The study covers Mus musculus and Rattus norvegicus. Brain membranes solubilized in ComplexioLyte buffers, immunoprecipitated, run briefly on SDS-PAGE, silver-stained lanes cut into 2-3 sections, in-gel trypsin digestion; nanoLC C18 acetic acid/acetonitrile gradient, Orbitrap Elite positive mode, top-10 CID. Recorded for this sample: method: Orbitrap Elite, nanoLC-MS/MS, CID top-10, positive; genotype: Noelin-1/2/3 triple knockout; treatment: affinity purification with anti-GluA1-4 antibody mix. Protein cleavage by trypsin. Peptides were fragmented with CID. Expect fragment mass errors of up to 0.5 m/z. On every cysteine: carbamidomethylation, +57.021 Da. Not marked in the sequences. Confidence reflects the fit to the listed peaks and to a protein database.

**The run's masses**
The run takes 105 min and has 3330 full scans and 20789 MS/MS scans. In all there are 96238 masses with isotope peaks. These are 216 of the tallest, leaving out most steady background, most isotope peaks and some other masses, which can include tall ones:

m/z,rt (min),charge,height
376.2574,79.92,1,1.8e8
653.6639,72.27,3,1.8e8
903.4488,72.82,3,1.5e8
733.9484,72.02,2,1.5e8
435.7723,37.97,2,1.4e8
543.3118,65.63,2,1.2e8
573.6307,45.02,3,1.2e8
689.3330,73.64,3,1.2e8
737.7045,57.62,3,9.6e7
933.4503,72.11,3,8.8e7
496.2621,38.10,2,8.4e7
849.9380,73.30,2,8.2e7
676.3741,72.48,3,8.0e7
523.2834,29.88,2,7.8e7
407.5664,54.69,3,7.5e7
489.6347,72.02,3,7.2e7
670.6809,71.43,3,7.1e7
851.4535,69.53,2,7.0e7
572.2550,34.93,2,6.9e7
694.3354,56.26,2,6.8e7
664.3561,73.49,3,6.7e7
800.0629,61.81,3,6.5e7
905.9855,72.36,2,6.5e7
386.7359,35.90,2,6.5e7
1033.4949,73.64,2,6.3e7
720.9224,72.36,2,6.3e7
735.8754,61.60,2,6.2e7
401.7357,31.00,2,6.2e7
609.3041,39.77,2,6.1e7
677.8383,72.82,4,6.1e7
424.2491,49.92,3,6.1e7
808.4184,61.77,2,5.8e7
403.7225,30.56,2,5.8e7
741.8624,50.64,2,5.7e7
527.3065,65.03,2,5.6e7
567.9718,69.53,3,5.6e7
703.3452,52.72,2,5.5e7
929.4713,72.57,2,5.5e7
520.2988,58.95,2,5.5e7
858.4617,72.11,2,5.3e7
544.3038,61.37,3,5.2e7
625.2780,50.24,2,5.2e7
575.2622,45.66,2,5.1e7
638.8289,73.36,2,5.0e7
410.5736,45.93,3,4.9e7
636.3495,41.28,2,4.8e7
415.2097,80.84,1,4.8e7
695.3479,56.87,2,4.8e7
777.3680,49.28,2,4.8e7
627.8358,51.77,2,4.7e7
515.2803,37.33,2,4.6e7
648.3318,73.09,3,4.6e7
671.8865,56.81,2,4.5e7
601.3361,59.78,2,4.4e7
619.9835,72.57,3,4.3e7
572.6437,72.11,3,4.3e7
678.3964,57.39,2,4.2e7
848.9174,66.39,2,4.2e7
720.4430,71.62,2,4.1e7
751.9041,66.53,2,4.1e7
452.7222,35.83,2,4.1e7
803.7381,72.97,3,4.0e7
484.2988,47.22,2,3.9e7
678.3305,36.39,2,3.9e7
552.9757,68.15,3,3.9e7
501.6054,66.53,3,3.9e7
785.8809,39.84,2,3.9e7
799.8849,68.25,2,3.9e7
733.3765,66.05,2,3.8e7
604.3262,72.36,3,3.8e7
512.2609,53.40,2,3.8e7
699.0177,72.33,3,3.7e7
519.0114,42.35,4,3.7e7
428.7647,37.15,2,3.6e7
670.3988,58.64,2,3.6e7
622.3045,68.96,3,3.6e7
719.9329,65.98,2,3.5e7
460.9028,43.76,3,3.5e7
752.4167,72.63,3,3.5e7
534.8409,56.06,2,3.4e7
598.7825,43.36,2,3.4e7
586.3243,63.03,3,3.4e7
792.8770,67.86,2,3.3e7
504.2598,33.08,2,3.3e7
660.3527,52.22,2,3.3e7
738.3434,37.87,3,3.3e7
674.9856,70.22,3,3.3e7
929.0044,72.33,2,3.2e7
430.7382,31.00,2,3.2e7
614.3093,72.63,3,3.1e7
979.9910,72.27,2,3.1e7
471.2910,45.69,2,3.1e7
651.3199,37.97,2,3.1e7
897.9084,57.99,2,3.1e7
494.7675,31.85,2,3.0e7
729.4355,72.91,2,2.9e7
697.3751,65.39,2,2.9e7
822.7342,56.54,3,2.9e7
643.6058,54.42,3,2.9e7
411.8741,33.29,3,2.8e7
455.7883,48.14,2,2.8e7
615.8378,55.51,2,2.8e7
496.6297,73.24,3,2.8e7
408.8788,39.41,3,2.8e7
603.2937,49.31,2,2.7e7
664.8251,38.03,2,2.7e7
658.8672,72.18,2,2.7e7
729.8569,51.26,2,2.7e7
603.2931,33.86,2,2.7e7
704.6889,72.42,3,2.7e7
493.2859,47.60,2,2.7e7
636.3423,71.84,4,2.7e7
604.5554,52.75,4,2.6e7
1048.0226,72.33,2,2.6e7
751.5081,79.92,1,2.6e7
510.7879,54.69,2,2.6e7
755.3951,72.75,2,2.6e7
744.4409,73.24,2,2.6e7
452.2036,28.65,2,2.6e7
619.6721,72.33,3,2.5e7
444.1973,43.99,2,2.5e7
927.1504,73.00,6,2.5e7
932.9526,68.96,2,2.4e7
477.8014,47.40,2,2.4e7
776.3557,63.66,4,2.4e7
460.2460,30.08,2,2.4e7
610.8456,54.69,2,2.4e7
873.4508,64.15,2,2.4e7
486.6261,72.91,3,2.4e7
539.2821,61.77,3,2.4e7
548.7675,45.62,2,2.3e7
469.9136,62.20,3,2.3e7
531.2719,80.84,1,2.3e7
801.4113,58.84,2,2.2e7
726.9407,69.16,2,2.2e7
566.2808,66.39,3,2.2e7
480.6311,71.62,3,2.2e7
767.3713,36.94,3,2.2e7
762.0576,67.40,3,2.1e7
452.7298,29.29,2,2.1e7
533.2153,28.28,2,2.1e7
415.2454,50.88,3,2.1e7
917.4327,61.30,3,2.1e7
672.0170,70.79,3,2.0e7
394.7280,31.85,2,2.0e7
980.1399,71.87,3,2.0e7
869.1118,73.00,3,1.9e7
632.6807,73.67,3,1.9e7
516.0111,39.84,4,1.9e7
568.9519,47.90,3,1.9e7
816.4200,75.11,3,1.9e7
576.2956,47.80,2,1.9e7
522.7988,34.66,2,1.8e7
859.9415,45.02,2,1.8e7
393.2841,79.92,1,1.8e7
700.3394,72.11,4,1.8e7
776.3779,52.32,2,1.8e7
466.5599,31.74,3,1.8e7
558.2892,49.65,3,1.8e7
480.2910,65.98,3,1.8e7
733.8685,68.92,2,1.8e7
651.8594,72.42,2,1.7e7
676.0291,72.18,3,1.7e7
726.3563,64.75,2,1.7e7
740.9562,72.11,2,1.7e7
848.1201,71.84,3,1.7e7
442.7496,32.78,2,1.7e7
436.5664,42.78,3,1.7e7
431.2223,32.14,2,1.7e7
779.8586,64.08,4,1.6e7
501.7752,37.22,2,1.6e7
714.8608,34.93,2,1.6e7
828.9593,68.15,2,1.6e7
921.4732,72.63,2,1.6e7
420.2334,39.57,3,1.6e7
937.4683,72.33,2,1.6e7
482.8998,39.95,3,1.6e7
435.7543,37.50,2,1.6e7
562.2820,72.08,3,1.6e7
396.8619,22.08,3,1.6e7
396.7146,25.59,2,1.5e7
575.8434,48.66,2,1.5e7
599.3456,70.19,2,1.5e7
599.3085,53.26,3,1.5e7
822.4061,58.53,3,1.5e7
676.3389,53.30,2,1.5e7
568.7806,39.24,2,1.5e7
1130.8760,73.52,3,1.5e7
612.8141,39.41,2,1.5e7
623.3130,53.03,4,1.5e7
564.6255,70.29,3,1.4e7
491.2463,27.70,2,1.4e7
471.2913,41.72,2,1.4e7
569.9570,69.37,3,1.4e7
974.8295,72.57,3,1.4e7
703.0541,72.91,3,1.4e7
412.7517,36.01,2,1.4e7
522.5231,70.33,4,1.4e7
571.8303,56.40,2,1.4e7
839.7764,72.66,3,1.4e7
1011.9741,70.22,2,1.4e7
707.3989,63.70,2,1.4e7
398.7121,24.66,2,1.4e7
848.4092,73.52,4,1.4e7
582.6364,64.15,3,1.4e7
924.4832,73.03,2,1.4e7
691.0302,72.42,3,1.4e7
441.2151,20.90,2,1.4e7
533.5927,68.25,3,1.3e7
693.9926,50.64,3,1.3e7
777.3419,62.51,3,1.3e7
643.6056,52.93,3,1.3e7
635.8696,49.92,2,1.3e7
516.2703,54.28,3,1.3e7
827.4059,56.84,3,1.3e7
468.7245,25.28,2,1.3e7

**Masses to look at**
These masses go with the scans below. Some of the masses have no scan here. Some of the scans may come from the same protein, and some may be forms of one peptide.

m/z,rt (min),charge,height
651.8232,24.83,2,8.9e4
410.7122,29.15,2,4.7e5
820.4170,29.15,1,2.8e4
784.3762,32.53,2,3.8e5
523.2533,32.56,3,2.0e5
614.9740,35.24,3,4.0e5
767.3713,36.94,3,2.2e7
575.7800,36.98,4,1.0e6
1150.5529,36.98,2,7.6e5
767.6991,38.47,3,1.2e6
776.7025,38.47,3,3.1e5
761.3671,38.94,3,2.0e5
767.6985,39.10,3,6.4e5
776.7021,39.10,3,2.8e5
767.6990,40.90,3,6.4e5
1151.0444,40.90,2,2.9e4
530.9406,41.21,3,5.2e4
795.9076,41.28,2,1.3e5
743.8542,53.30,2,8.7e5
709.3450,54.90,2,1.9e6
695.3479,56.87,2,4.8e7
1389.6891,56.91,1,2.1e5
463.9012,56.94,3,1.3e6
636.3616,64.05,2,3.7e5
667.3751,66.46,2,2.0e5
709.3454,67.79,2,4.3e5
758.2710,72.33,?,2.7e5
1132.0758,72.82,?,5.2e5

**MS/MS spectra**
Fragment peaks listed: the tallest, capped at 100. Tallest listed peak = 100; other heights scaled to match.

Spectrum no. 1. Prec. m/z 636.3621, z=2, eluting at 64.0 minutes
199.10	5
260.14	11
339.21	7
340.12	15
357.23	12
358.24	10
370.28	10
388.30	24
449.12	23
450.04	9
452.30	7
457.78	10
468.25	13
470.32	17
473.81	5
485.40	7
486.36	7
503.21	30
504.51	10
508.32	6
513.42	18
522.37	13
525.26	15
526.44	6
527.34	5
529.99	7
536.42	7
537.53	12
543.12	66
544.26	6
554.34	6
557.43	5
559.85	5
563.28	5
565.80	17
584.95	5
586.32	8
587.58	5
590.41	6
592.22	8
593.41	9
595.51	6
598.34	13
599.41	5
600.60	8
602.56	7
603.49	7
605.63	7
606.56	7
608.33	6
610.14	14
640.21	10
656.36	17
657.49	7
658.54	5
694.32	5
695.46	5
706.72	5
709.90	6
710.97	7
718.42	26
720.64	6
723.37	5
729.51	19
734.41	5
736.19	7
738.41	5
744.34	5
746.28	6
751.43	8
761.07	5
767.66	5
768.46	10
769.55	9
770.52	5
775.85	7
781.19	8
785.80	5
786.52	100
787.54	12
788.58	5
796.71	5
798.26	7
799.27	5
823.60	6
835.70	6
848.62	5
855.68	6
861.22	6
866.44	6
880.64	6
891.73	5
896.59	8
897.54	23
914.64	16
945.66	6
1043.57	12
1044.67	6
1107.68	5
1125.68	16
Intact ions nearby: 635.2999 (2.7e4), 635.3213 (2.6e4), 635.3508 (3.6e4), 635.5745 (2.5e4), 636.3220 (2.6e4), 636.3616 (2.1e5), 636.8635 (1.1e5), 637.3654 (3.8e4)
What each peak is: y2 at 260.14 | y3 at 388.30 | y4 at 503.21 | y6 at 729.51 | y7 at 786.52 | y8 at 914.64 | y8²⁺ at 457.78 | y9 at 1043.57 | y9²⁺ at 522.37 | y10²⁺ at 565.80 | b5 at 543.12 | b6 at 656.36 | b10 at 1125.68 | y3-H2O at 370.28 | y4-H2O at 485.40 | y5-H2O at 598.34 | y7-H2O at 768.46 | y8-H2O at 896.59 | y8-NH3 at 897.54 | b3-H2O at 340.12 | b4-H2O at 468.25 | b5-H2O at 525.26 | b7-H2O at 751.43 | b8-H2O at 866.44 | b10-H2O at 1107.68 | b5-H2O 13C at 526.44 | b5 13C at 544.26 | b6 13C at 657.49 | y7 13C at 787.54 | y9 13C at 1044.67
Leading candidate: [+27.9949]-LSEQGILDKLK
Match probability: 0.90
Could also be: none found

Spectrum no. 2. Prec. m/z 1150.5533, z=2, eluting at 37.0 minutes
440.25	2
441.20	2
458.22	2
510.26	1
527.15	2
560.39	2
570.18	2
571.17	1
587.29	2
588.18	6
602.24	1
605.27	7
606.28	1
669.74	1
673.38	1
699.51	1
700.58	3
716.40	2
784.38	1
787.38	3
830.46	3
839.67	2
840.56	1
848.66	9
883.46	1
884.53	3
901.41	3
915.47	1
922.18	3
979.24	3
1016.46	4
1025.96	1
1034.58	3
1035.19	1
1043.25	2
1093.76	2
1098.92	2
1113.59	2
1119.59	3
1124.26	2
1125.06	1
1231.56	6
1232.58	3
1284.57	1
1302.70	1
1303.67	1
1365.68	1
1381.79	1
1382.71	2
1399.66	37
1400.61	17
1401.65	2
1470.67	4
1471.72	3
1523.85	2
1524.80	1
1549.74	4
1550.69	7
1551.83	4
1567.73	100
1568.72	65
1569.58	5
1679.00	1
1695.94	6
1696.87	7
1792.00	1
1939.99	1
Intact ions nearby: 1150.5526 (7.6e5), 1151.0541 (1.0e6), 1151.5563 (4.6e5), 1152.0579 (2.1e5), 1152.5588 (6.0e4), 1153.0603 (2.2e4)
What each peak is: y4 at 510.26 | y6 at 787.38 | y7 at 915.47 | y8 at 1016.46 | y10 at 1231.56 | y12 at 1399.66 | y12²⁺ at 700.58 | y13 at 1470.67 | y14 at 1567.73 | y15 at 1695.94 | y15²⁺ at 848.66 | y16²⁺ at 922.18 | y17²⁺ at 979.24 | y19²⁺ at 1093.76 | b5 at 605.27 | b7 at 830.46 | b8 at 901.41 | y12-NH3 at 1382.71 | y14-H2O at 1549.74 | y14-NH3 at 1550.69 | b4-NH3 at 441.20 | b5-H2O at 587.29 | b5-NH3 at 588.18 | b8-NH3 at 884.53 | b5 13C at 606.28 | y10 13C at 1232.58 | y12 13C at 1400.61 | y13 13C at 1471.72 | y14-NH3 13C at 1551.83 | y14 13C at 1568.72 | y15 13C at 1696.87
Leading candidate: NTQNFKPAPATNTQNYATYR
Match probability: 0.99
Could also be: none found

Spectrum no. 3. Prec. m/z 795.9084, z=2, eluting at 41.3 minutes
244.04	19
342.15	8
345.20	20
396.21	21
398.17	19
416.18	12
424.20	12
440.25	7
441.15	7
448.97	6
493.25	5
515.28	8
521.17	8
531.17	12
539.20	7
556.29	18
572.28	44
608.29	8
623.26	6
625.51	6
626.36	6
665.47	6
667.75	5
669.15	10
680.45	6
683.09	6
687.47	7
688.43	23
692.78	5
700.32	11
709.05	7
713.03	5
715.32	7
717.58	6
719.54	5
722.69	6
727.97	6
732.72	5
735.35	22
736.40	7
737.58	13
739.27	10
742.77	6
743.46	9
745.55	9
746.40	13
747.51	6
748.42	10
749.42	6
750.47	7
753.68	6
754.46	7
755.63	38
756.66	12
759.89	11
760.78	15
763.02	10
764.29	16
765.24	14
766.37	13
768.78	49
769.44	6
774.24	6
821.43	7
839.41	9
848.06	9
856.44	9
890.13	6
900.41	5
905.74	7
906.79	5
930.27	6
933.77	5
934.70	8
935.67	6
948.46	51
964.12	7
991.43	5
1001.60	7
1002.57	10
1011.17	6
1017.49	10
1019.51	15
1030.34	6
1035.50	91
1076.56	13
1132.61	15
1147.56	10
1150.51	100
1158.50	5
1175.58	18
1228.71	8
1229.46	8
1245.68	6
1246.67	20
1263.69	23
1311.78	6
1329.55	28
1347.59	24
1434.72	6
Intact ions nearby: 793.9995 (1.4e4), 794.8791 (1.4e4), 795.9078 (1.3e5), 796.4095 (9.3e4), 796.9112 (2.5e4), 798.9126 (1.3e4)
What each peak is: y2 at 244.04 | y3 at 345.20 | y4 at 416.18 | y5 at 515.28 | y6 at 572.28 | y7 at 735.35 | y9 at 948.46 | y10 at 1035.50 | y11 at 1150.51 | y12 at 1263.69 | y14 at 1434.72 | y15²⁺ at 746.40 | b5 at 441.15 | b6 at 556.29 | b9 at 856.44 | b10 at 1019.51 | b11 at 1076.56 | b12 at 1175.58 | b14 at 1347.59 | y4-H2O at 398.17 | y10-H2O at 1017.49 | y12-H2O at 1245.68 | b5-NH3 at 424.20 | b6-NH3 at 539.20 | b7-NH3 at 626.36 | b9-NH3 at 839.41 | b12-NH3 at 1158.50 | b13-NH3 at 1229.46 | b14-H2O at 1329.55 | a10 at 991.43 | a12 at 1147.56 | b13 or y12-NH3 at 1246.67 | y7 13C at 736.40
Leading candidate: VGGNLDSK[+27.9949]GYGVATPK
Match probability: 0.85
Could also be: something unlisted, probability 0.15

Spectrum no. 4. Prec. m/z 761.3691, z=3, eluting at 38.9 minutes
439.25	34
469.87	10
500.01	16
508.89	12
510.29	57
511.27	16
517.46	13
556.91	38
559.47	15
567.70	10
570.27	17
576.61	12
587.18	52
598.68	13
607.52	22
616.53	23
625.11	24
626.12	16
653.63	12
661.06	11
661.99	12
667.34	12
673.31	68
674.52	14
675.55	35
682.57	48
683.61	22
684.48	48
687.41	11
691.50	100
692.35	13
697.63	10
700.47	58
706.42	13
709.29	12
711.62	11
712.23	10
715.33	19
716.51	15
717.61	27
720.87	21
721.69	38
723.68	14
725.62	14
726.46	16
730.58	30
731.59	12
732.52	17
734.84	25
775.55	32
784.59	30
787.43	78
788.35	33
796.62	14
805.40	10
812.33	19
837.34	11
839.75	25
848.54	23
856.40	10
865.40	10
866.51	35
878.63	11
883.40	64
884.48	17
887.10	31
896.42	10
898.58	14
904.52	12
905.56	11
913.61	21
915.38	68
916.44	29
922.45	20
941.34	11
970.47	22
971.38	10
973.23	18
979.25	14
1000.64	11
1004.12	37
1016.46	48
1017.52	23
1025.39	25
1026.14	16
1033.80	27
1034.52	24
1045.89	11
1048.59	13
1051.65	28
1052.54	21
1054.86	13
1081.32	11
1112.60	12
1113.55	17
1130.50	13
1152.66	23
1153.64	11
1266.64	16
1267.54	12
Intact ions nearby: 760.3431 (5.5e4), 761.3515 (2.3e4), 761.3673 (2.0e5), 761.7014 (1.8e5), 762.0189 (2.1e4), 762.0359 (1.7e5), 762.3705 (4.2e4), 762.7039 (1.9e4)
Relative to scan 2, the neutral mass is about 18.01 Da lighter. The peaks in common include that scan's y4, y6, y7, y8, y12²⁺, y15²⁺ and y17²⁺. Shifted by that mass: that scan's b5 to 587.18, b7 to 812.33, b8 to 883.40.
What each peak is: y3 at 439.25 | y4 at 510.29 | y5 at 673.31 | y6 at 787.43 | y7 at 915.38 | y8 at 1016.46 | y9 at 1130.50 | y10²⁺ at 616.53 | y12²⁺ at 700.47 | y14²⁺ at 784.59 | y15²⁺ at 848.54 | y17²⁺ at 979.25 | b5 at 587.18 | b6 at 715.33 | b7 at 812.33 | b8 at 883.40 | b11 at 1152.66 | b12 at 1266.64 | b13²⁺ at 684.48 | b15²⁺ at 805.40 | b16²⁺ at 887.10 | b18²⁺ at 973.23 | b8-H2O at 865.40 | b17²⁺ or y16²⁺ at 922.45 | y4 13C at 511.27 | y6 13C at 788.35 | b8 13C at 884.48 | y7 13C at 916.44 | y8 13C at 1017.52 | b11 13C at 1153.64 | b12 13C at 1267.54
Leading candidate: NT[-18.0106]QNFKPAPATNTQNYATYR
Match probability: 0.75
Could also be: something unlisted, probability 0.25

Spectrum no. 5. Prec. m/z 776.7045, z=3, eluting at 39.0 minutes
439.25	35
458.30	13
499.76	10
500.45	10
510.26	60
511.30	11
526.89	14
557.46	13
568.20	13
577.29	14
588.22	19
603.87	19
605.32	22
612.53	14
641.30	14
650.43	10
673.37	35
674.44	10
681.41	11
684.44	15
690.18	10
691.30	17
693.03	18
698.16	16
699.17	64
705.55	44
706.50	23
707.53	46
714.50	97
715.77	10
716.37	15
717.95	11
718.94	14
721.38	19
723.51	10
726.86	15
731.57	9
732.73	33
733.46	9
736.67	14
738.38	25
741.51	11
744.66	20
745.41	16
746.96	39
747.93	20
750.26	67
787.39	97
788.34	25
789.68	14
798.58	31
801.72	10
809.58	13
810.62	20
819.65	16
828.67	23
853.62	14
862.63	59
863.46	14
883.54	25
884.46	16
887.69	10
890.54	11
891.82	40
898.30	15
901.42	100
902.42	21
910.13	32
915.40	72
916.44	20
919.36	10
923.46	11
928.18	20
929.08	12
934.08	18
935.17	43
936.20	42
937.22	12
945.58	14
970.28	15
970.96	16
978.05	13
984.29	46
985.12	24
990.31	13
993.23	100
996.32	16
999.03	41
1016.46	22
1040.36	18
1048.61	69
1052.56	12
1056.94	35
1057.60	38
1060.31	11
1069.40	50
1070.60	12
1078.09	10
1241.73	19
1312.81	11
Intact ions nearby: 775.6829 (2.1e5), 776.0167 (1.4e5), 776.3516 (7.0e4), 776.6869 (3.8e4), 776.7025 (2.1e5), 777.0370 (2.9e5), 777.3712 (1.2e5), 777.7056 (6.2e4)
Relative to scan 2, this peptide measures about 28.00 Da heavier. The peaks in common include scan 2's b5, b8, y4, y6, y7 and y8. Moved by the same mass, divided by the ion's charge: that scan's y12²⁺ to 714.50, y15²⁺ to 862.63, y17²⁺ to 993.23.
What each peak is: y3 at 439.25 | y4 at 510.26 | y5 at 673.37 | y6 at 787.39 | y7 at 915.40 | y8 at 1016.46 | y12²⁺ at 714.50 | y13²⁺ at 750.26 | y14²⁺ at 798.58 | y15²⁺ at 862.63 | y17²⁺ at 993.23 | y18²⁺ at 1056.94 | b5 at 605.32 | b8 at 901.42 | b13²⁺ at 707.53 | b15²⁺ at 828.67 | b16²⁺ at 910.13 | b17²⁺ at 945.58 | b5-NH3 at 588.22 | b6-NH3 at 716.37 | a5 at 577.29 | y7²⁺ or b4 at 458.30 | y4 13C at 511.30 | y5 13C at 674.44 | y6 13C at 788.34 | b8 13C at 902.42 | y7 13C at 916.44
Leading candidate: NTQNFKPAPAT[+27.9949]NTQNYATYR
Match probability: 0.80
Could also be: NTQNFKPAPATNT[+27.9949]QNYATYR, probability 0.05; something unlisted, probability 0.15

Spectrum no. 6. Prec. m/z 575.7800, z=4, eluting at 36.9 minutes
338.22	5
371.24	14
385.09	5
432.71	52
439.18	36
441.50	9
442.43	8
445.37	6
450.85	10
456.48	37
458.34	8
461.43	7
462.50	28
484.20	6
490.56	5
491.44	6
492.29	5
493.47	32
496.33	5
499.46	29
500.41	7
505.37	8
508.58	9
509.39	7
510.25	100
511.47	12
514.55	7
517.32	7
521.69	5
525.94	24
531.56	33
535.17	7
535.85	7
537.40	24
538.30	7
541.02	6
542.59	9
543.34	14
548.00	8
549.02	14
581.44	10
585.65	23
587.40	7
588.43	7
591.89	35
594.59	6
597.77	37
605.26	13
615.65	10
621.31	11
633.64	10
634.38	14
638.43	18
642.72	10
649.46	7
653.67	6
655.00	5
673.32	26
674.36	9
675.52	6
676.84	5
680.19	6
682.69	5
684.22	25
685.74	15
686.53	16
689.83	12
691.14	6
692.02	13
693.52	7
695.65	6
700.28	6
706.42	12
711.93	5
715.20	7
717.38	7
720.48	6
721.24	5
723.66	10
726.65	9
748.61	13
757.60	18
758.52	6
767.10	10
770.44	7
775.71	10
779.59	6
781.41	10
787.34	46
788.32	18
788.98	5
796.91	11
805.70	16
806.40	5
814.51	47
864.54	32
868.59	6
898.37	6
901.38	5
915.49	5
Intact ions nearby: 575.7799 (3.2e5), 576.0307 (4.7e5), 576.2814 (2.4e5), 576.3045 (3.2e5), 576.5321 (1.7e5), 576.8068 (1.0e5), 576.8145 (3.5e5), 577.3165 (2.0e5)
The same neutral mass as scan 2, at another charge and at about the same time. The peaks in common include scan 2's b5, b8, y4, y6 and y7.
What each peak is: y2 at 338.22 | y3 at 439.18 | y4 at 510.25 | y5 at 673.32 | y6 at 787.34 | y7 at 915.49 | b5 at 605.26 | b8 at 901.38 | b14²⁺ at 757.60 | b15²⁺ at 814.51 | b12²⁺ or y11-H2O²⁺ at 642.72 | y5 13C at 674.36 | y6 13C at 788.32
Leading candidate: NTQNFKPAPATNTQNYATYR
Match probability: 0.99
Could also be: none found

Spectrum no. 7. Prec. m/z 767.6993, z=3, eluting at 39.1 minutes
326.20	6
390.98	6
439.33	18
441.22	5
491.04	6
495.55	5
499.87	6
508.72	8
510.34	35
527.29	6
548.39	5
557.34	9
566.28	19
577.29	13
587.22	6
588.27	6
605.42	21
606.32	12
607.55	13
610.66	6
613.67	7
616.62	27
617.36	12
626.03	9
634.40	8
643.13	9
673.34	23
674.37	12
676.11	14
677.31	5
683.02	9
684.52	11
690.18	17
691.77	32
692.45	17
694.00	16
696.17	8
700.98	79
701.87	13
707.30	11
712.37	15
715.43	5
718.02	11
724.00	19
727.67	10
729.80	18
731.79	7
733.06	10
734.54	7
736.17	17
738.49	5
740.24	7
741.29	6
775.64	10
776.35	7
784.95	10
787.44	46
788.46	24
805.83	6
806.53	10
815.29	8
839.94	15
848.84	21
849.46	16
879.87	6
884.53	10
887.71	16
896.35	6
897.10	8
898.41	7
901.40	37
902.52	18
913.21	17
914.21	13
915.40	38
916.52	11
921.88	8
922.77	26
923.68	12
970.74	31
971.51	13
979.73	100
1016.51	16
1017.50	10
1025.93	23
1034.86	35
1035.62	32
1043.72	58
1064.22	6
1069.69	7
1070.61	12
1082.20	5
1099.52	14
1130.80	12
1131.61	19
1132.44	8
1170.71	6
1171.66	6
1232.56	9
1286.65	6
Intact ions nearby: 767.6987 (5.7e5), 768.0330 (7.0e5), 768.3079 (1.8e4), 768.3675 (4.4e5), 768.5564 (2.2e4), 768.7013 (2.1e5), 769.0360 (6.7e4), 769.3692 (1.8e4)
Compared with scan 2, this peptide measures about 0.98 Da heavier. Shared peaks include scan 2's b5, b8, y4, y6, y7, y8, y12²⁺ and y17²⁺.
What each peak is: y3 at 439.33 | y4 at 510.34 | y5 at 673.34 | y6 at 787.44 | y7 at 915.40 | y8 at 1016.51 | y9 at 1131.61 | y10 at 1232.56 | y12²⁺ at 700.98 | y14²⁺ at 784.95 | y16²⁺ at 922.77 | y17²⁺ at 979.73 | y18²⁺ at 1043.72 | b5 at 605.42 | b8 at 901.40 | b10 at 1069.69 | b11 at 1170.71 | b13²⁺ at 694.00 | b19²⁺ at 1064.22 | y11-NH3 at 1286.65 | b3-H2O at 326.20 | b4-NH3 at 441.22 | b5-H2O at 587.22 | b6-H2O at 715.43 | b8-NH3 at 884.53 | b12-H2O²⁺ at 634.40 | y5 13C at 674.37 | y6 13C at 788.46 | b8 13C at 902.52 | y7 13C at 916.52 | y8 13C at 1017.50 | y9 13C at 1132.44
Leading candidate: NTQNFKPAPATN[+0.9840]TQNYATYR
Match probability: 0.95
Could also be: none found

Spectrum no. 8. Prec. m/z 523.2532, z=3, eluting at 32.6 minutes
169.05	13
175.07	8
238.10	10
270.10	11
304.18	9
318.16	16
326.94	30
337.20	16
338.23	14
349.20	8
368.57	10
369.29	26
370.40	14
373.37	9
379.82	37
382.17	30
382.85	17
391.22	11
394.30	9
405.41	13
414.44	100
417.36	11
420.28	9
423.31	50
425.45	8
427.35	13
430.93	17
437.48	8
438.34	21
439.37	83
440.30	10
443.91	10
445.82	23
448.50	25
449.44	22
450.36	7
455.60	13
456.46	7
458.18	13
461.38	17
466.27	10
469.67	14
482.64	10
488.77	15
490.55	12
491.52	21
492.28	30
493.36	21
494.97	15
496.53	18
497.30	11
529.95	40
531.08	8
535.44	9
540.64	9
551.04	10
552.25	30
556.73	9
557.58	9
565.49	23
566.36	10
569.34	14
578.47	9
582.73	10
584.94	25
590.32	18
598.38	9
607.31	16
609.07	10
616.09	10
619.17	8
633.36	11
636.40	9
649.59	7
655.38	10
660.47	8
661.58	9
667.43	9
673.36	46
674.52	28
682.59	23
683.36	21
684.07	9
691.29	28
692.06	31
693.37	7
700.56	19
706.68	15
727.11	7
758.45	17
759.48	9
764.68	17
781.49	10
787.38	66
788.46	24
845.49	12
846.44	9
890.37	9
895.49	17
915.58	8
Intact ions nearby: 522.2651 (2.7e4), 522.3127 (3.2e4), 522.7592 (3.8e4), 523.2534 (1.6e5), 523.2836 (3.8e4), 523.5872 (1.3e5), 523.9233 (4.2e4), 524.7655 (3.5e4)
Against scan 6, this peptide measures about 732.35 Da lighter. The peaks in common include scan 6's y3, y5, y6 and y7. Moved by the same mass, divided by the ion's charge: scan 6's b8 to 169.05 (b2 here), b14²⁺ to 391.22 (b8²⁺ here), b15²⁺ to 448.50 (b9²⁺ here).
What each peak is: y1 at 175.07 | y3 at 439.37 | y5 at 673.36 | y6 at 787.38 | y7 at 915.58 | y12²⁺ at 700.56 | b2 at 169.05 | b4 at 337.20 | b5 at 438.34 | b6 at 552.25 | b8 at 781.49 | b8²⁺ at 391.22 | b9 at 895.49 | b9²⁺ at 448.50 | b10²⁺ at 529.95 | b11²⁺ at 565.49 | y13-H2O²⁺ at 727.11 | b5-H2O at 420.28 | y3 13C at 440.30 | y6 13C at 788.46
Leading candidate: PAPATNTQNYATYR
Match probability: 0.99
Could also be: none found

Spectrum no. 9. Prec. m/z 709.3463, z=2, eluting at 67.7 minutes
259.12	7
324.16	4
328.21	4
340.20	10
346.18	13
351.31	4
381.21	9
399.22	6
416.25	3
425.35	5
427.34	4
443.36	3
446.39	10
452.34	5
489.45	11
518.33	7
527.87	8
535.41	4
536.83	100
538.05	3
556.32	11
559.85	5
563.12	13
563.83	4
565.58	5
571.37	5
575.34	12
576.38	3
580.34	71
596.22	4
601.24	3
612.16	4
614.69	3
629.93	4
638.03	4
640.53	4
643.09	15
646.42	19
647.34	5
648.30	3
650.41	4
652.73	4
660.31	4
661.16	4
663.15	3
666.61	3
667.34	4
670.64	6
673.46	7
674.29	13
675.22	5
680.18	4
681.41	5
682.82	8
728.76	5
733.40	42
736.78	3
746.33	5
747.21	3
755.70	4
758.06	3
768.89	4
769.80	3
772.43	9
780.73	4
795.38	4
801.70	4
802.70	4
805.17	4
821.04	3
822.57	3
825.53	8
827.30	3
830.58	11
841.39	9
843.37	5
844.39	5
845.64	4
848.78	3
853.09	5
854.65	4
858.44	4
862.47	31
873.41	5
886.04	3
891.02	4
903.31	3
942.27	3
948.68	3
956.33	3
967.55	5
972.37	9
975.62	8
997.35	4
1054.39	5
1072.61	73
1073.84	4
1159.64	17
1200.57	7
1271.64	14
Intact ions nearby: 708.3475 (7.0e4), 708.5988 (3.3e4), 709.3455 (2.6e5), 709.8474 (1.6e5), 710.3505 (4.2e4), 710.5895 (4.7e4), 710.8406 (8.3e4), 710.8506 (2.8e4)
What each peak is: y4 at 446.39 | y5 at 575.34 | y6 at 646.42 | y7 at 733.40 | y8 at 862.47 | y9 at 975.62 | y10 at 1072.61 | y10²⁺ at 536.83 | y11 at 1159.64 | y11²⁺ at 580.34 | b2 at 259.12 | b3 at 346.18 | b4 at 443.36 | b5 at 556.32 | b7 at 772.43 | b8 at 843.37 | b9 at 972.37 | b11 at 1200.57 | b12 at 1271.64 | b3-H2O at 328.21 | b6-H2O at 667.34 | b8-H2O at 825.53 | y5 13C at 576.38 | y6 13C at 647.34
Leading candidate: [+27.9949]-MVSPIESAEDLAK
Match probability: 0.85
Could also be: something unlisted, probability 0.15

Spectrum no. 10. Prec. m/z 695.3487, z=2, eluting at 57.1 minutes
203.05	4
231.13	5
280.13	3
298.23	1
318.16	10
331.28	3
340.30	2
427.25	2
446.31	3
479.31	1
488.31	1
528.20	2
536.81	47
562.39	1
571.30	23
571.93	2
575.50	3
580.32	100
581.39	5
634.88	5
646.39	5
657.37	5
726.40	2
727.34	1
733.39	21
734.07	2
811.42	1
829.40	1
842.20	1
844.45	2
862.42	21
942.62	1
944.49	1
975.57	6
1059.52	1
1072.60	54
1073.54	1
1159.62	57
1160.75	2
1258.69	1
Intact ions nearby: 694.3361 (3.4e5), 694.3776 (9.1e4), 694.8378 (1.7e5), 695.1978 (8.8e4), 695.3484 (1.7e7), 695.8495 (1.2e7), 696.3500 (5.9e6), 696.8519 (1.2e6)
Against scan 9, the neutral mass is about 28.00 Da lighter. The peaks in common include scan 9's y6, y7, y8, y9, y10, y10²⁺, y11 and y11²⁺. Moved by the same mass: scan 9's b2 to 231.13, b3 to 318.16, b5 to 528.20, b9 to 944.49.
What each peak is: y3 at 331.28 | y4 at 446.31 | y5 at 575.50 | y6 at 646.39 | y7 at 733.39 | y8 at 862.42 | y9 at 975.57 | y10 at 1072.60 | y10²⁺ at 536.81 | y11 at 1159.62 | y11²⁺ at 580.32 | b2 at 231.13 | b3 at 318.16 | b5 at 528.20 | b6 at 657.37 | b9 at 944.49 | b10 at 1059.52 | y8-H2O at 844.45 | y11-H2O²⁺ at 571.30 | b7-H2O at 726.40 | a2 at 203.05 | b7-H2O 13C at 727.34 | y10 13C at 1073.54 | y11 13C at 1160.75
Leading candidate: MVSPIESAEDLAK
Match probability: 0.99
Could also be: none found

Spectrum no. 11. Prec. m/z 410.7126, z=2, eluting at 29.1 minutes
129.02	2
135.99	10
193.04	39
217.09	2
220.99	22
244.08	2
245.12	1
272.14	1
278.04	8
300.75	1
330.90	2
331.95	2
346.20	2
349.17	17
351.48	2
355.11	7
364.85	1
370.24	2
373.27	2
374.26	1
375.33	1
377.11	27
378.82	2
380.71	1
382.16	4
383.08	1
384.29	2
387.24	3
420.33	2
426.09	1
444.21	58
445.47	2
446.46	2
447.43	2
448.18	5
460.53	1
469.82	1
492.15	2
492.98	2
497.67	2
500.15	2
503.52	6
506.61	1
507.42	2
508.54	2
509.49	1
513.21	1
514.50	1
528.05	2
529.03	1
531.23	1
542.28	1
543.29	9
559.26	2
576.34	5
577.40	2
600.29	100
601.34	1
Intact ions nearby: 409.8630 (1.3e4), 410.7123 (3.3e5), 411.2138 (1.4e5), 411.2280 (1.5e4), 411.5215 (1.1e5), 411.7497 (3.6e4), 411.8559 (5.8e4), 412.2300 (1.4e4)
What each peak is: y4 at 444.21 | y5 at 543.29 | y6 at 600.29 | y7²⁺ at 382.16 | b2 at 220.99 | b3 at 278.04 | b4 at 377.11 | b5 at 448.18 | y3-H2O at 355.11 | a2 at 193.04 | a4 at 349.17 | imm. Y at 135.99 | y6 13C at 601.34
Leading candidate: GYGVAT[+27.9949]PK
Match probability: 0.90
Could also be: none found

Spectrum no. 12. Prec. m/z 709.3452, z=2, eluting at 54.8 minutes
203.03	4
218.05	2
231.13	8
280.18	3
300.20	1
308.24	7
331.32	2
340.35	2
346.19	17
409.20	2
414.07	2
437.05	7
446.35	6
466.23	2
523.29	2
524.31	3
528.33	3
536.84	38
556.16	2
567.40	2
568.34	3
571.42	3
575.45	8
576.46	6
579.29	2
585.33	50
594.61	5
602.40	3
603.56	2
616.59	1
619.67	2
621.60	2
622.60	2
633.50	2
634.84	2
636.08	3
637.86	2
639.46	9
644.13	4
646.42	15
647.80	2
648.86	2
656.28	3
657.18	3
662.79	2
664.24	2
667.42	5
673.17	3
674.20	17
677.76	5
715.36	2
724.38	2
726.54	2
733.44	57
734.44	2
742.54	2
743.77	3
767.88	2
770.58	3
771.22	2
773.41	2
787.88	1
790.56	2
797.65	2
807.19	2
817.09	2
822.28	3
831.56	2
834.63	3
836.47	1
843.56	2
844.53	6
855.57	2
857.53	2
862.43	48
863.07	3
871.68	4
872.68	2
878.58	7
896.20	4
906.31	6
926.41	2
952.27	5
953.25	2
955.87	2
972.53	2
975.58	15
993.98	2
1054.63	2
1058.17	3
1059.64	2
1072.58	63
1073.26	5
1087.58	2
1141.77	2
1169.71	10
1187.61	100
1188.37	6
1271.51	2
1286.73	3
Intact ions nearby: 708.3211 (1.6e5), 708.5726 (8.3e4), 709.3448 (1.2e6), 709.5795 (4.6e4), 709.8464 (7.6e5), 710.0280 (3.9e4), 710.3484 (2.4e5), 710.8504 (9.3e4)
Same precursor as scan 9, but 13 min earlier. A modification may sit on another residue here, which would move the fragments between the two sites. The peaks in common include scan 9's y4, y5, y6, y7, y8, y9, y10 and y10²⁺.
What each peak is: y3 at 331.32 | y4 at 446.35 | y5 at 575.45 | y6 at 646.42 | y7 at 733.44 | y8 at 862.43 | y9 at 975.58 | y10 at 1072.58 | y10²⁺ at 536.84 | y11 at 1187.61 | y12 at 1286.73 | b2 at 231.13 | b3 at 346.19 | b10 at 1087.58 | y8-H2O at 844.53 | y11-H2O at 1169.71 | y11-H2O²⁺ at 585.33 | b6-H2O at 667.42 | a5 at 528.33 | y7 13C at 734.44
Leading candidate: MVS[+27.9949]PIESAEDLAK
Match probability: 0.90
Could also be: none found

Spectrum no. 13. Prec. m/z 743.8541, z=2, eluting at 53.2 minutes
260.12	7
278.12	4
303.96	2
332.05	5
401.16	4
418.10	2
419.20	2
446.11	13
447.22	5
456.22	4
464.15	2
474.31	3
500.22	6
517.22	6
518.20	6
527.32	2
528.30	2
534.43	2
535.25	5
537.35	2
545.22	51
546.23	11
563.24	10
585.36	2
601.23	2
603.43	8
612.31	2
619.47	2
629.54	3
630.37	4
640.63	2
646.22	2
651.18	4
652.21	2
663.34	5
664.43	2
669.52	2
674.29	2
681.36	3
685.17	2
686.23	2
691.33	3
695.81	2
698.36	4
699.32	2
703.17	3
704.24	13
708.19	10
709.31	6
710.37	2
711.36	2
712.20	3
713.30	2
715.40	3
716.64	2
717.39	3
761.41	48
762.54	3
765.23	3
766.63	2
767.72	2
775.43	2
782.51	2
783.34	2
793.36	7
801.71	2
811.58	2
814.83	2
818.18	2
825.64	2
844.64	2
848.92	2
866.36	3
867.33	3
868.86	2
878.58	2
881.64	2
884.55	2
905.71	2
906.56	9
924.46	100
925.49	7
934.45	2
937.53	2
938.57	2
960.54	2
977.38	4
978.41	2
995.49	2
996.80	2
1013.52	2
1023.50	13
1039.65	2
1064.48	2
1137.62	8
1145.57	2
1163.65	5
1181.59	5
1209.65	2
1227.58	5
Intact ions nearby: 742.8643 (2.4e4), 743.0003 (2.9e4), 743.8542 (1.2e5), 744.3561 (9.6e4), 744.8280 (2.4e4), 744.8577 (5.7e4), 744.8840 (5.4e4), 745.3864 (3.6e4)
What each peak is: y2 at 260.12 | y4 at 474.31 | y5 at 603.43 | y6 at 704.24 | y7 at 761.41 | y8 at 924.46 | y9 at 1023.50 | y10 at 1137.62 | b4 at 464.15 | b5 at 563.24 | b11 at 1227.58 | y8-H2O at 906.56 | b3-H2O at 332.05 | b4-H2O at 446.11 | b5-H2O at 545.22 | b6-H2O at 708.19 | b7-H2O at 765.23 | b8-H2O at 866.36 | b9-H2O at 995.49 | a5 at 535.25 | a6 at 698.36 | y7 13C at 762.54 | y8 13C at 925.49
Leading candidate: EGYNVYGTES[+27.9949]VKI
Match probability: 0.85
Could also be: something unlisted, probability 0.15

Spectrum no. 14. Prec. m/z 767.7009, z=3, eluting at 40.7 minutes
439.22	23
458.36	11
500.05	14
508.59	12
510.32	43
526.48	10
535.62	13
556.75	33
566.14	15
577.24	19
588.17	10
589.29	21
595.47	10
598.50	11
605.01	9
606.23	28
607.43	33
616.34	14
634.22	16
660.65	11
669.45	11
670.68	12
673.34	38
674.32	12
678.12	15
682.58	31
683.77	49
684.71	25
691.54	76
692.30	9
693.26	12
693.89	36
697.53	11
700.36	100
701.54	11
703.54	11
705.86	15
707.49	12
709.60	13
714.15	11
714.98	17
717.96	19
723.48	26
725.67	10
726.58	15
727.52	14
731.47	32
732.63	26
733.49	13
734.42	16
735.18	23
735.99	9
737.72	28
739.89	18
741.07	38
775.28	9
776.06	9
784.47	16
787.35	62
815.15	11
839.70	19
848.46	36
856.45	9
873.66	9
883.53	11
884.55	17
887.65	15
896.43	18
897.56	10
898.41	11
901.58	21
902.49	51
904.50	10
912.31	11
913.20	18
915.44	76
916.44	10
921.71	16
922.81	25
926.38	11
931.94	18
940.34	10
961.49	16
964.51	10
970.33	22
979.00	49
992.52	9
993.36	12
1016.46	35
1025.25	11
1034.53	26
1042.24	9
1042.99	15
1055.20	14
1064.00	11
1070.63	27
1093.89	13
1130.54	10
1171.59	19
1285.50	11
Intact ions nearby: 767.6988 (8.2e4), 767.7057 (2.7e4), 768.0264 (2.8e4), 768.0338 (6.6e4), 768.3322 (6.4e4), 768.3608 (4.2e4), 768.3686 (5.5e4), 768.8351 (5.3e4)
The same precursor as scan 7, but 2 min later. A modification may sit on another residue here, which would move the fragments between the two sites. The peaks in common include scan 7's b19²⁺, y3, y4, y5, y6, y7, y8 and y14²⁺.
What each peak is: y3 at 439.22 | y4 at 510.32 | y5 at 673.34 | y6 at 787.35 | y7 at 915.44 | y8 at 1016.46 | y9 at 1130.54 | y10²⁺ at 616.34 | y12²⁺ at 700.36 | y14²⁺ at 784.47 | y15²⁺ at 848.46 | y17²⁺ at 979.00 | y18²⁺ at 1042.99 | b5 at 606.23 | b6 at 734.42 | b8 at 902.49 | b10 at 1070.63 | b11 at 1171.59 | b13²⁺ at 693.89 | b15²⁺ at 815.15 | b16²⁺ at 896.43 | b17²⁺ at 931.94 | b19²⁺ at 1064.00 | y7-NH3 at 898.41 | y5 13C at 674.32 | y7 13C at 916.44
Leading candidate: N[+0.9840]TQNFKPAPATNTQNYATYR
Match probability: 0.90
Could also be: none found

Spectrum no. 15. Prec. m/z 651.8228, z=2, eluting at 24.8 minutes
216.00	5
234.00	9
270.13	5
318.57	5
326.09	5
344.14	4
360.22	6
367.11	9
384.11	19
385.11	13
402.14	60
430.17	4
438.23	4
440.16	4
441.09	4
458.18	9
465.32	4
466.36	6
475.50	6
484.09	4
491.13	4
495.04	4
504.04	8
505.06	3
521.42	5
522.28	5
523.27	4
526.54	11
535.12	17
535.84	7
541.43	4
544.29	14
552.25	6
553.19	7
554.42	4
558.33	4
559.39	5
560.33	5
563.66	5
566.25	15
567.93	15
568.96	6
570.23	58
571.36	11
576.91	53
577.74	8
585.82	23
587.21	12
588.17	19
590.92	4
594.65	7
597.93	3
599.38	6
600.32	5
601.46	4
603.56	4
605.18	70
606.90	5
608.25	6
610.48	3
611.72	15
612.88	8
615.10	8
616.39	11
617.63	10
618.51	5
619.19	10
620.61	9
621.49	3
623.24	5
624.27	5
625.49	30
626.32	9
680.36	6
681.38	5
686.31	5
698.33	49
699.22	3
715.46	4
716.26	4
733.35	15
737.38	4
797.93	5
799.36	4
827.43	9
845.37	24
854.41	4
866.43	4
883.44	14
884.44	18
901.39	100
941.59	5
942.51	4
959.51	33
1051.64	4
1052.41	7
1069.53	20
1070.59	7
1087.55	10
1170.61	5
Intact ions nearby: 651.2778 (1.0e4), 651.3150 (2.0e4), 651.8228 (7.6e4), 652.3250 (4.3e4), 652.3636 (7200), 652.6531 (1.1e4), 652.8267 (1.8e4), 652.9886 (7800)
Against scan 2, this peptide measures about 997.46 Da lighter. Shared peaks include scan 2's b5 and b8. Shifted by that mass: that scan's y10 to 234.00 (y2 here), y12 to 402.14 (y4 here), y14 to 570.23 (y6 here), y15 to 698.33 (y7 here).
What each peak is: y2 at 234.00 | y4 at 402.14 | y6 at 570.23 | y7 at 698.33 | y8 at 845.37 | y9 at 959.51 | y10 at 1087.55 | y10²⁺ at 544.29 | b3 at 344.14 | b4 at 458.18 | b5 at 605.18 | b6 at 733.35 | b6²⁺ at 367.11 | b8 at 901.39 | b10 at 1069.53 | y4-H2O at 384.11 | y6-H2O at 552.25 | y6-NH3 at 553.19 | y7-H2O at 680.36 | y8-H2O at 827.43 | b3-H2O at 326.09 | b4-H2O at 440.16 | b5-H2O at 587.21 | b5-NH3 at 588.17 | b6-NH3 at 716.26 | b8-H2O at 883.44 | b8-NH3 at 884.44 | b10-NH3 at 1052.41 | a4 at 430.17 | b11²⁺ or y11-H2O²⁺ at 585.82 | y6 13C at 571.36 | y7 13C at 699.22 | b10 13C at 1070.59
Leading candidate: NTQNFKPAPATN
Match probability: 0.99
Could also be: none found

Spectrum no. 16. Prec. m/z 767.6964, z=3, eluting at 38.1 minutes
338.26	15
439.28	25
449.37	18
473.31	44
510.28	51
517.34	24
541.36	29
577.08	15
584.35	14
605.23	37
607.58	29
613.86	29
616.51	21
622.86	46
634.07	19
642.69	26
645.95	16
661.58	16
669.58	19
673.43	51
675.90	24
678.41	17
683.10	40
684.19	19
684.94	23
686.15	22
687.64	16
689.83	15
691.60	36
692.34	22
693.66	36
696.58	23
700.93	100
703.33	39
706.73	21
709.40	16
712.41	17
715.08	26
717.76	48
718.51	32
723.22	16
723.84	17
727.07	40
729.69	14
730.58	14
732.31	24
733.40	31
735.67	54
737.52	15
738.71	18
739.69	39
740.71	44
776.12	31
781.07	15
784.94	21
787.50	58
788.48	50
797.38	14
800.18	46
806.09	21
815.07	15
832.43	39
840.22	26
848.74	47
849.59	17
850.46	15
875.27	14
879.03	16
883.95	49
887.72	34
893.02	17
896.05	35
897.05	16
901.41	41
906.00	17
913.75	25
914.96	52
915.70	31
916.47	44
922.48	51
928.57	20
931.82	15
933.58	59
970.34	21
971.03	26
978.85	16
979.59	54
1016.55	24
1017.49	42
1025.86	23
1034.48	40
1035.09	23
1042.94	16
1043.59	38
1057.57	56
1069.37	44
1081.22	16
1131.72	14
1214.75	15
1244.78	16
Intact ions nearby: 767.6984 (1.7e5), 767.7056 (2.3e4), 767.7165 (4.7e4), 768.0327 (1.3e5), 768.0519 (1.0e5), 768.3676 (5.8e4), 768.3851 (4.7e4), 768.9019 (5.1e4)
Same precursor as scan 7. A modification may sit on another residue here, which would move the fragments between the two sites. Recurring here: scan 7's y4, y5, y9, y12²⁺, y14²⁺, y16²⁺, y17²⁺ and y18²⁺.
What each peak is: y2 at 338.26 | y3 at 439.28 | y4 at 510.28 | y5 at 673.43 | y7 at 916.47 | y8 at 1017.49 | y9 at 1131.72 | y12²⁺ at 700.93 | y14²⁺ at 784.94 | y15²⁺ at 848.74 | y16²⁺ at 922.48 | y17²⁺ at 979.59 | y18²⁺ at 1043.59 | b5 at 605.23 | b6 at 733.40 | b8 at 901.41 | b13²⁺ at 693.66 | b15²⁺ at 815.07
Leading candidate: NTQNFKPAPATNTQN[+0.9840]YATYR
Match probability: 0.65
Could also be: NTQNFKPAPATNTQ[+0.9840]NYATYR, probability 0.25; NTQNFKPAPATN[+0.9840]TQNYATYR, probability 0.05

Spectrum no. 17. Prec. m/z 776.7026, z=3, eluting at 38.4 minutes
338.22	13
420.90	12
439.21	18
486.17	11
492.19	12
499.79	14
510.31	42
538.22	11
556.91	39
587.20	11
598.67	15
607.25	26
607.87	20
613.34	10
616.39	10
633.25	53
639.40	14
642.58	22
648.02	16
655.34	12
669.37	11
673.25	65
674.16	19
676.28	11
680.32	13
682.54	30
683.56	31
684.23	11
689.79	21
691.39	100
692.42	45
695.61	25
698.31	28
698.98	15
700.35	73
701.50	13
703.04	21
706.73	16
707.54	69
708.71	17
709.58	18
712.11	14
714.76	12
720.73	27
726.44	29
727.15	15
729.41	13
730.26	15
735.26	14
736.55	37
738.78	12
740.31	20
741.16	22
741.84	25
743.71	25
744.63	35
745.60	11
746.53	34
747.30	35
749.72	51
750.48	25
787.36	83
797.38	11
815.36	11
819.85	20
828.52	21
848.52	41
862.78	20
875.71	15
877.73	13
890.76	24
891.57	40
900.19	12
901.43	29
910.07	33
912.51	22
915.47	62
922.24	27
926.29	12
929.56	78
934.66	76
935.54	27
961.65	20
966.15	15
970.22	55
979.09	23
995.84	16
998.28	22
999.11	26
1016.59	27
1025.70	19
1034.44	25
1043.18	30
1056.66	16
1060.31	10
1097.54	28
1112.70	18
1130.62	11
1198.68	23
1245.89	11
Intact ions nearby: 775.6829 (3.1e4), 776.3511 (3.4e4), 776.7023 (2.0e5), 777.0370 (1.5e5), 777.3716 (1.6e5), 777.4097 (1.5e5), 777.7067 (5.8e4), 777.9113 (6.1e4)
Compared with scan 2, the neutral mass is about 27.99 Da heavier. Shared peaks include that scan's y4, y6, y7, y8, y12²⁺, y15²⁺, y16²⁺ and y17²⁺. Shifted by that mass: that scan's b5 to 633.25, b8 to 929.56.
What each peak is: y2 at 338.22 | y3 at 439.21 | y4 at 510.31 | y5 at 673.25 | y6 at 787.36 | y7 at 915.47 | y8 at 1016.59 | y9 at 1130.62 | y10²⁺ at 616.39 | y12²⁺ at 700.35 | y15²⁺ at 848.52 | y16²⁺ at 922.24 | y17²⁺ at 979.09 | y18²⁺ at 1043.18 | b4 at 486.17 | b5 at 633.25 | b8 at 929.56 | b10 at 1097.54 | b11 at 1198.68 | b13²⁺ at 707.54 | b15²⁺ at 828.52 | b16²⁺ at 910.07 | y5-H2O at 655.34 | y5 13C at 674.16
Leading candidate: [+27.9949]-NTQNFKPAPATNTQNYATYR
Match probability: 0.50
Could also be: NT[+27.9949]QNFKPAPATNTQNYATYR, probability 0.35; something unlisted, probability 0.15

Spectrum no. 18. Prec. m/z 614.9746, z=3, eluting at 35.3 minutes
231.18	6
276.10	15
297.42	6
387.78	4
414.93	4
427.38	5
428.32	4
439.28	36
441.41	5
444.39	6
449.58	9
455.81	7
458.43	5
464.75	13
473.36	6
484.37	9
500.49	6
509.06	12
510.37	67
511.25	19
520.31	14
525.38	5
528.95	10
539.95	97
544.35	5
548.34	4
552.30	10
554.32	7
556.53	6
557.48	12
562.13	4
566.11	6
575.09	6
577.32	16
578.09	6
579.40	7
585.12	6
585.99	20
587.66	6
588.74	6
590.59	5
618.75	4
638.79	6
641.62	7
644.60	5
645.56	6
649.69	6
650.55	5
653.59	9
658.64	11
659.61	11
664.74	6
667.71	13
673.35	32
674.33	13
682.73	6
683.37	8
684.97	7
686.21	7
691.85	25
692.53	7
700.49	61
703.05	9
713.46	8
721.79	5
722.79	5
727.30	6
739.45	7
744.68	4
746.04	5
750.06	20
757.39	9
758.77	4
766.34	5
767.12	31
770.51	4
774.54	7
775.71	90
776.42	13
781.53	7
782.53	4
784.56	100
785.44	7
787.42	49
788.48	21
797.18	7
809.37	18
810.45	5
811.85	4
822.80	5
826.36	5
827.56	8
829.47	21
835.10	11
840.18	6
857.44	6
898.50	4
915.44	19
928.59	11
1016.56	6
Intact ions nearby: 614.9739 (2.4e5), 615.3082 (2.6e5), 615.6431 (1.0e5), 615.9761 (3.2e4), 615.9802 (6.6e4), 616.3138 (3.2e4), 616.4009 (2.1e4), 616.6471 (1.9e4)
Against scan 8, this peptide measures about 275.16 Da heavier. The peaks in common include that scan's y3, y5, y6, y7 and y12²⁺. Shifted by that mass, divided by the ion's charge: that scan's b2 to 444.39 (b4 here), b5 to 713.46 (b7 here), b6 to 827.56 (b8 here), b8²⁺ to 528.95 (b10²⁺ here), b9²⁺ to 585.99 (b11²⁺ here).
What each peak is: y3 at 439.28 | y4 at 510.37 | y5 at 673.35 | y6 at 787.42 | y7 at 915.44 | y8 at 1016.56 | y8²⁺ at 509.06 | y12²⁺ at 700.49 | y14²⁺ at 784.56 | b2 at 276.10 | b4 at 444.39 | b7 at 713.46 | b8 at 827.56 | b9 at 928.59 | b9²⁺ at 464.75 | b10²⁺ at 528.95 | b11²⁺ at 585.99 | b12²⁺ at 667.71 | b13²⁺ at 703.05 | b15²⁺ at 835.10 | y4 13C at 511.25 | y5 13C at 674.33 | y6 13C at 788.48
Leading candidate: FKPAPATNTQNYATYR
Match probability: 0.99
Could also be: none found

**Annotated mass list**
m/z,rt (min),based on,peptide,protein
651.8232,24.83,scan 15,NTQNFKPAPATN,Gria3
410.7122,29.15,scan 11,GYGVAT[+27.9949]PK,Gria3 (or a close relative)
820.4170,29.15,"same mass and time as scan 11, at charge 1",GYGVAT[+27.9949]PK,Gria3 (or a close relative)
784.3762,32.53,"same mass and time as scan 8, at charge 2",PAPATNTQNYATYR,Gria3
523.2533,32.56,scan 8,PAPATNTQNYATYR,Gria3
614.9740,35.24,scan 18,FKPAPATNTQNYATYR,Gria3
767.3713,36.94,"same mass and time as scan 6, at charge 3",NTQNFKPAPATNTQNYATYR,Gria3
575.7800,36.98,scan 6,NTQNFKPAPATNTQNYATYR,Gria3
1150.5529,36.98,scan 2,NTQNFKPAPATNTQNYATYR,Gria3
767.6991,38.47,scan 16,NTQNFKPAPATNTQN[+0.9840]YATYR (site uncertain),Gria3
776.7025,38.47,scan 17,[+27.9949]-NTQNFKPAPATNTQNYATYR (site uncertain),Gria3
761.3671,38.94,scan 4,NT[-18.0106]QNFKPAPATNTQNYATYR (uncertain),"Gria3, if the peptide is right"
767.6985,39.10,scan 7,NTQNFKPAPATN[+0.9840]TQNYATYR,Gria3
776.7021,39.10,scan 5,NTQNFKPAPAT[+27.9949]NTQNYATYR (site uncertain),Gria3
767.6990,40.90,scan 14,N[+0.9840]TQNFKPAPATNTQNYATYR,Gria3
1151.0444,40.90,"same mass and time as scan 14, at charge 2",N[+0.9840]TQNFKPAPATNTQNYATYR,Gria3
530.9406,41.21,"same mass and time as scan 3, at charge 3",VGGNLDSK[+27.9949]GYGVATPK,Gria3 (or a close relative)
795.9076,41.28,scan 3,VGGNLDSK[+27.9949]GYGVATPK,Gria3 (or a close relative)
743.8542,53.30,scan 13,EGYNVYGTES[+27.9949]VKI,Gria3
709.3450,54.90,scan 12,MVS[+27.9949]PIESAEDLAK,Gria3 (or a close relative)
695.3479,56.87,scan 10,MVSPIESAEDLAK,Gria3 (or a close relative)
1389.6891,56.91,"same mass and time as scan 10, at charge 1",MVSPIESAEDLAK,Gria3 (or a close relative)
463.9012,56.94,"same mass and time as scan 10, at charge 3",MVSPIESAEDLAK,Gria3 (or a close relative)
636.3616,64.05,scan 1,[+27.9949]-LSEQGILDKLK,Gria3
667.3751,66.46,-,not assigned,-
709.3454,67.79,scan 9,[+27.9949]-MVSPIESAEDLAK,Gria3 (or a close relative)
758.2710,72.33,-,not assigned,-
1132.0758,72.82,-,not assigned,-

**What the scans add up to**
- Scans 1, 2, 3, 5, 6, 7, 8, 9, 10, 11, 12, 13, 14, 15, 16, 17 and 18: 9 peptides of Glutamate receptor 3 (Gria3, Q9Z2W9). These scans cover residues 655-667, 749-764, 779-789 and 856-888 of its 888 residues. 3 of the peptides could also come from a close relative. Scan 4 may belong here too.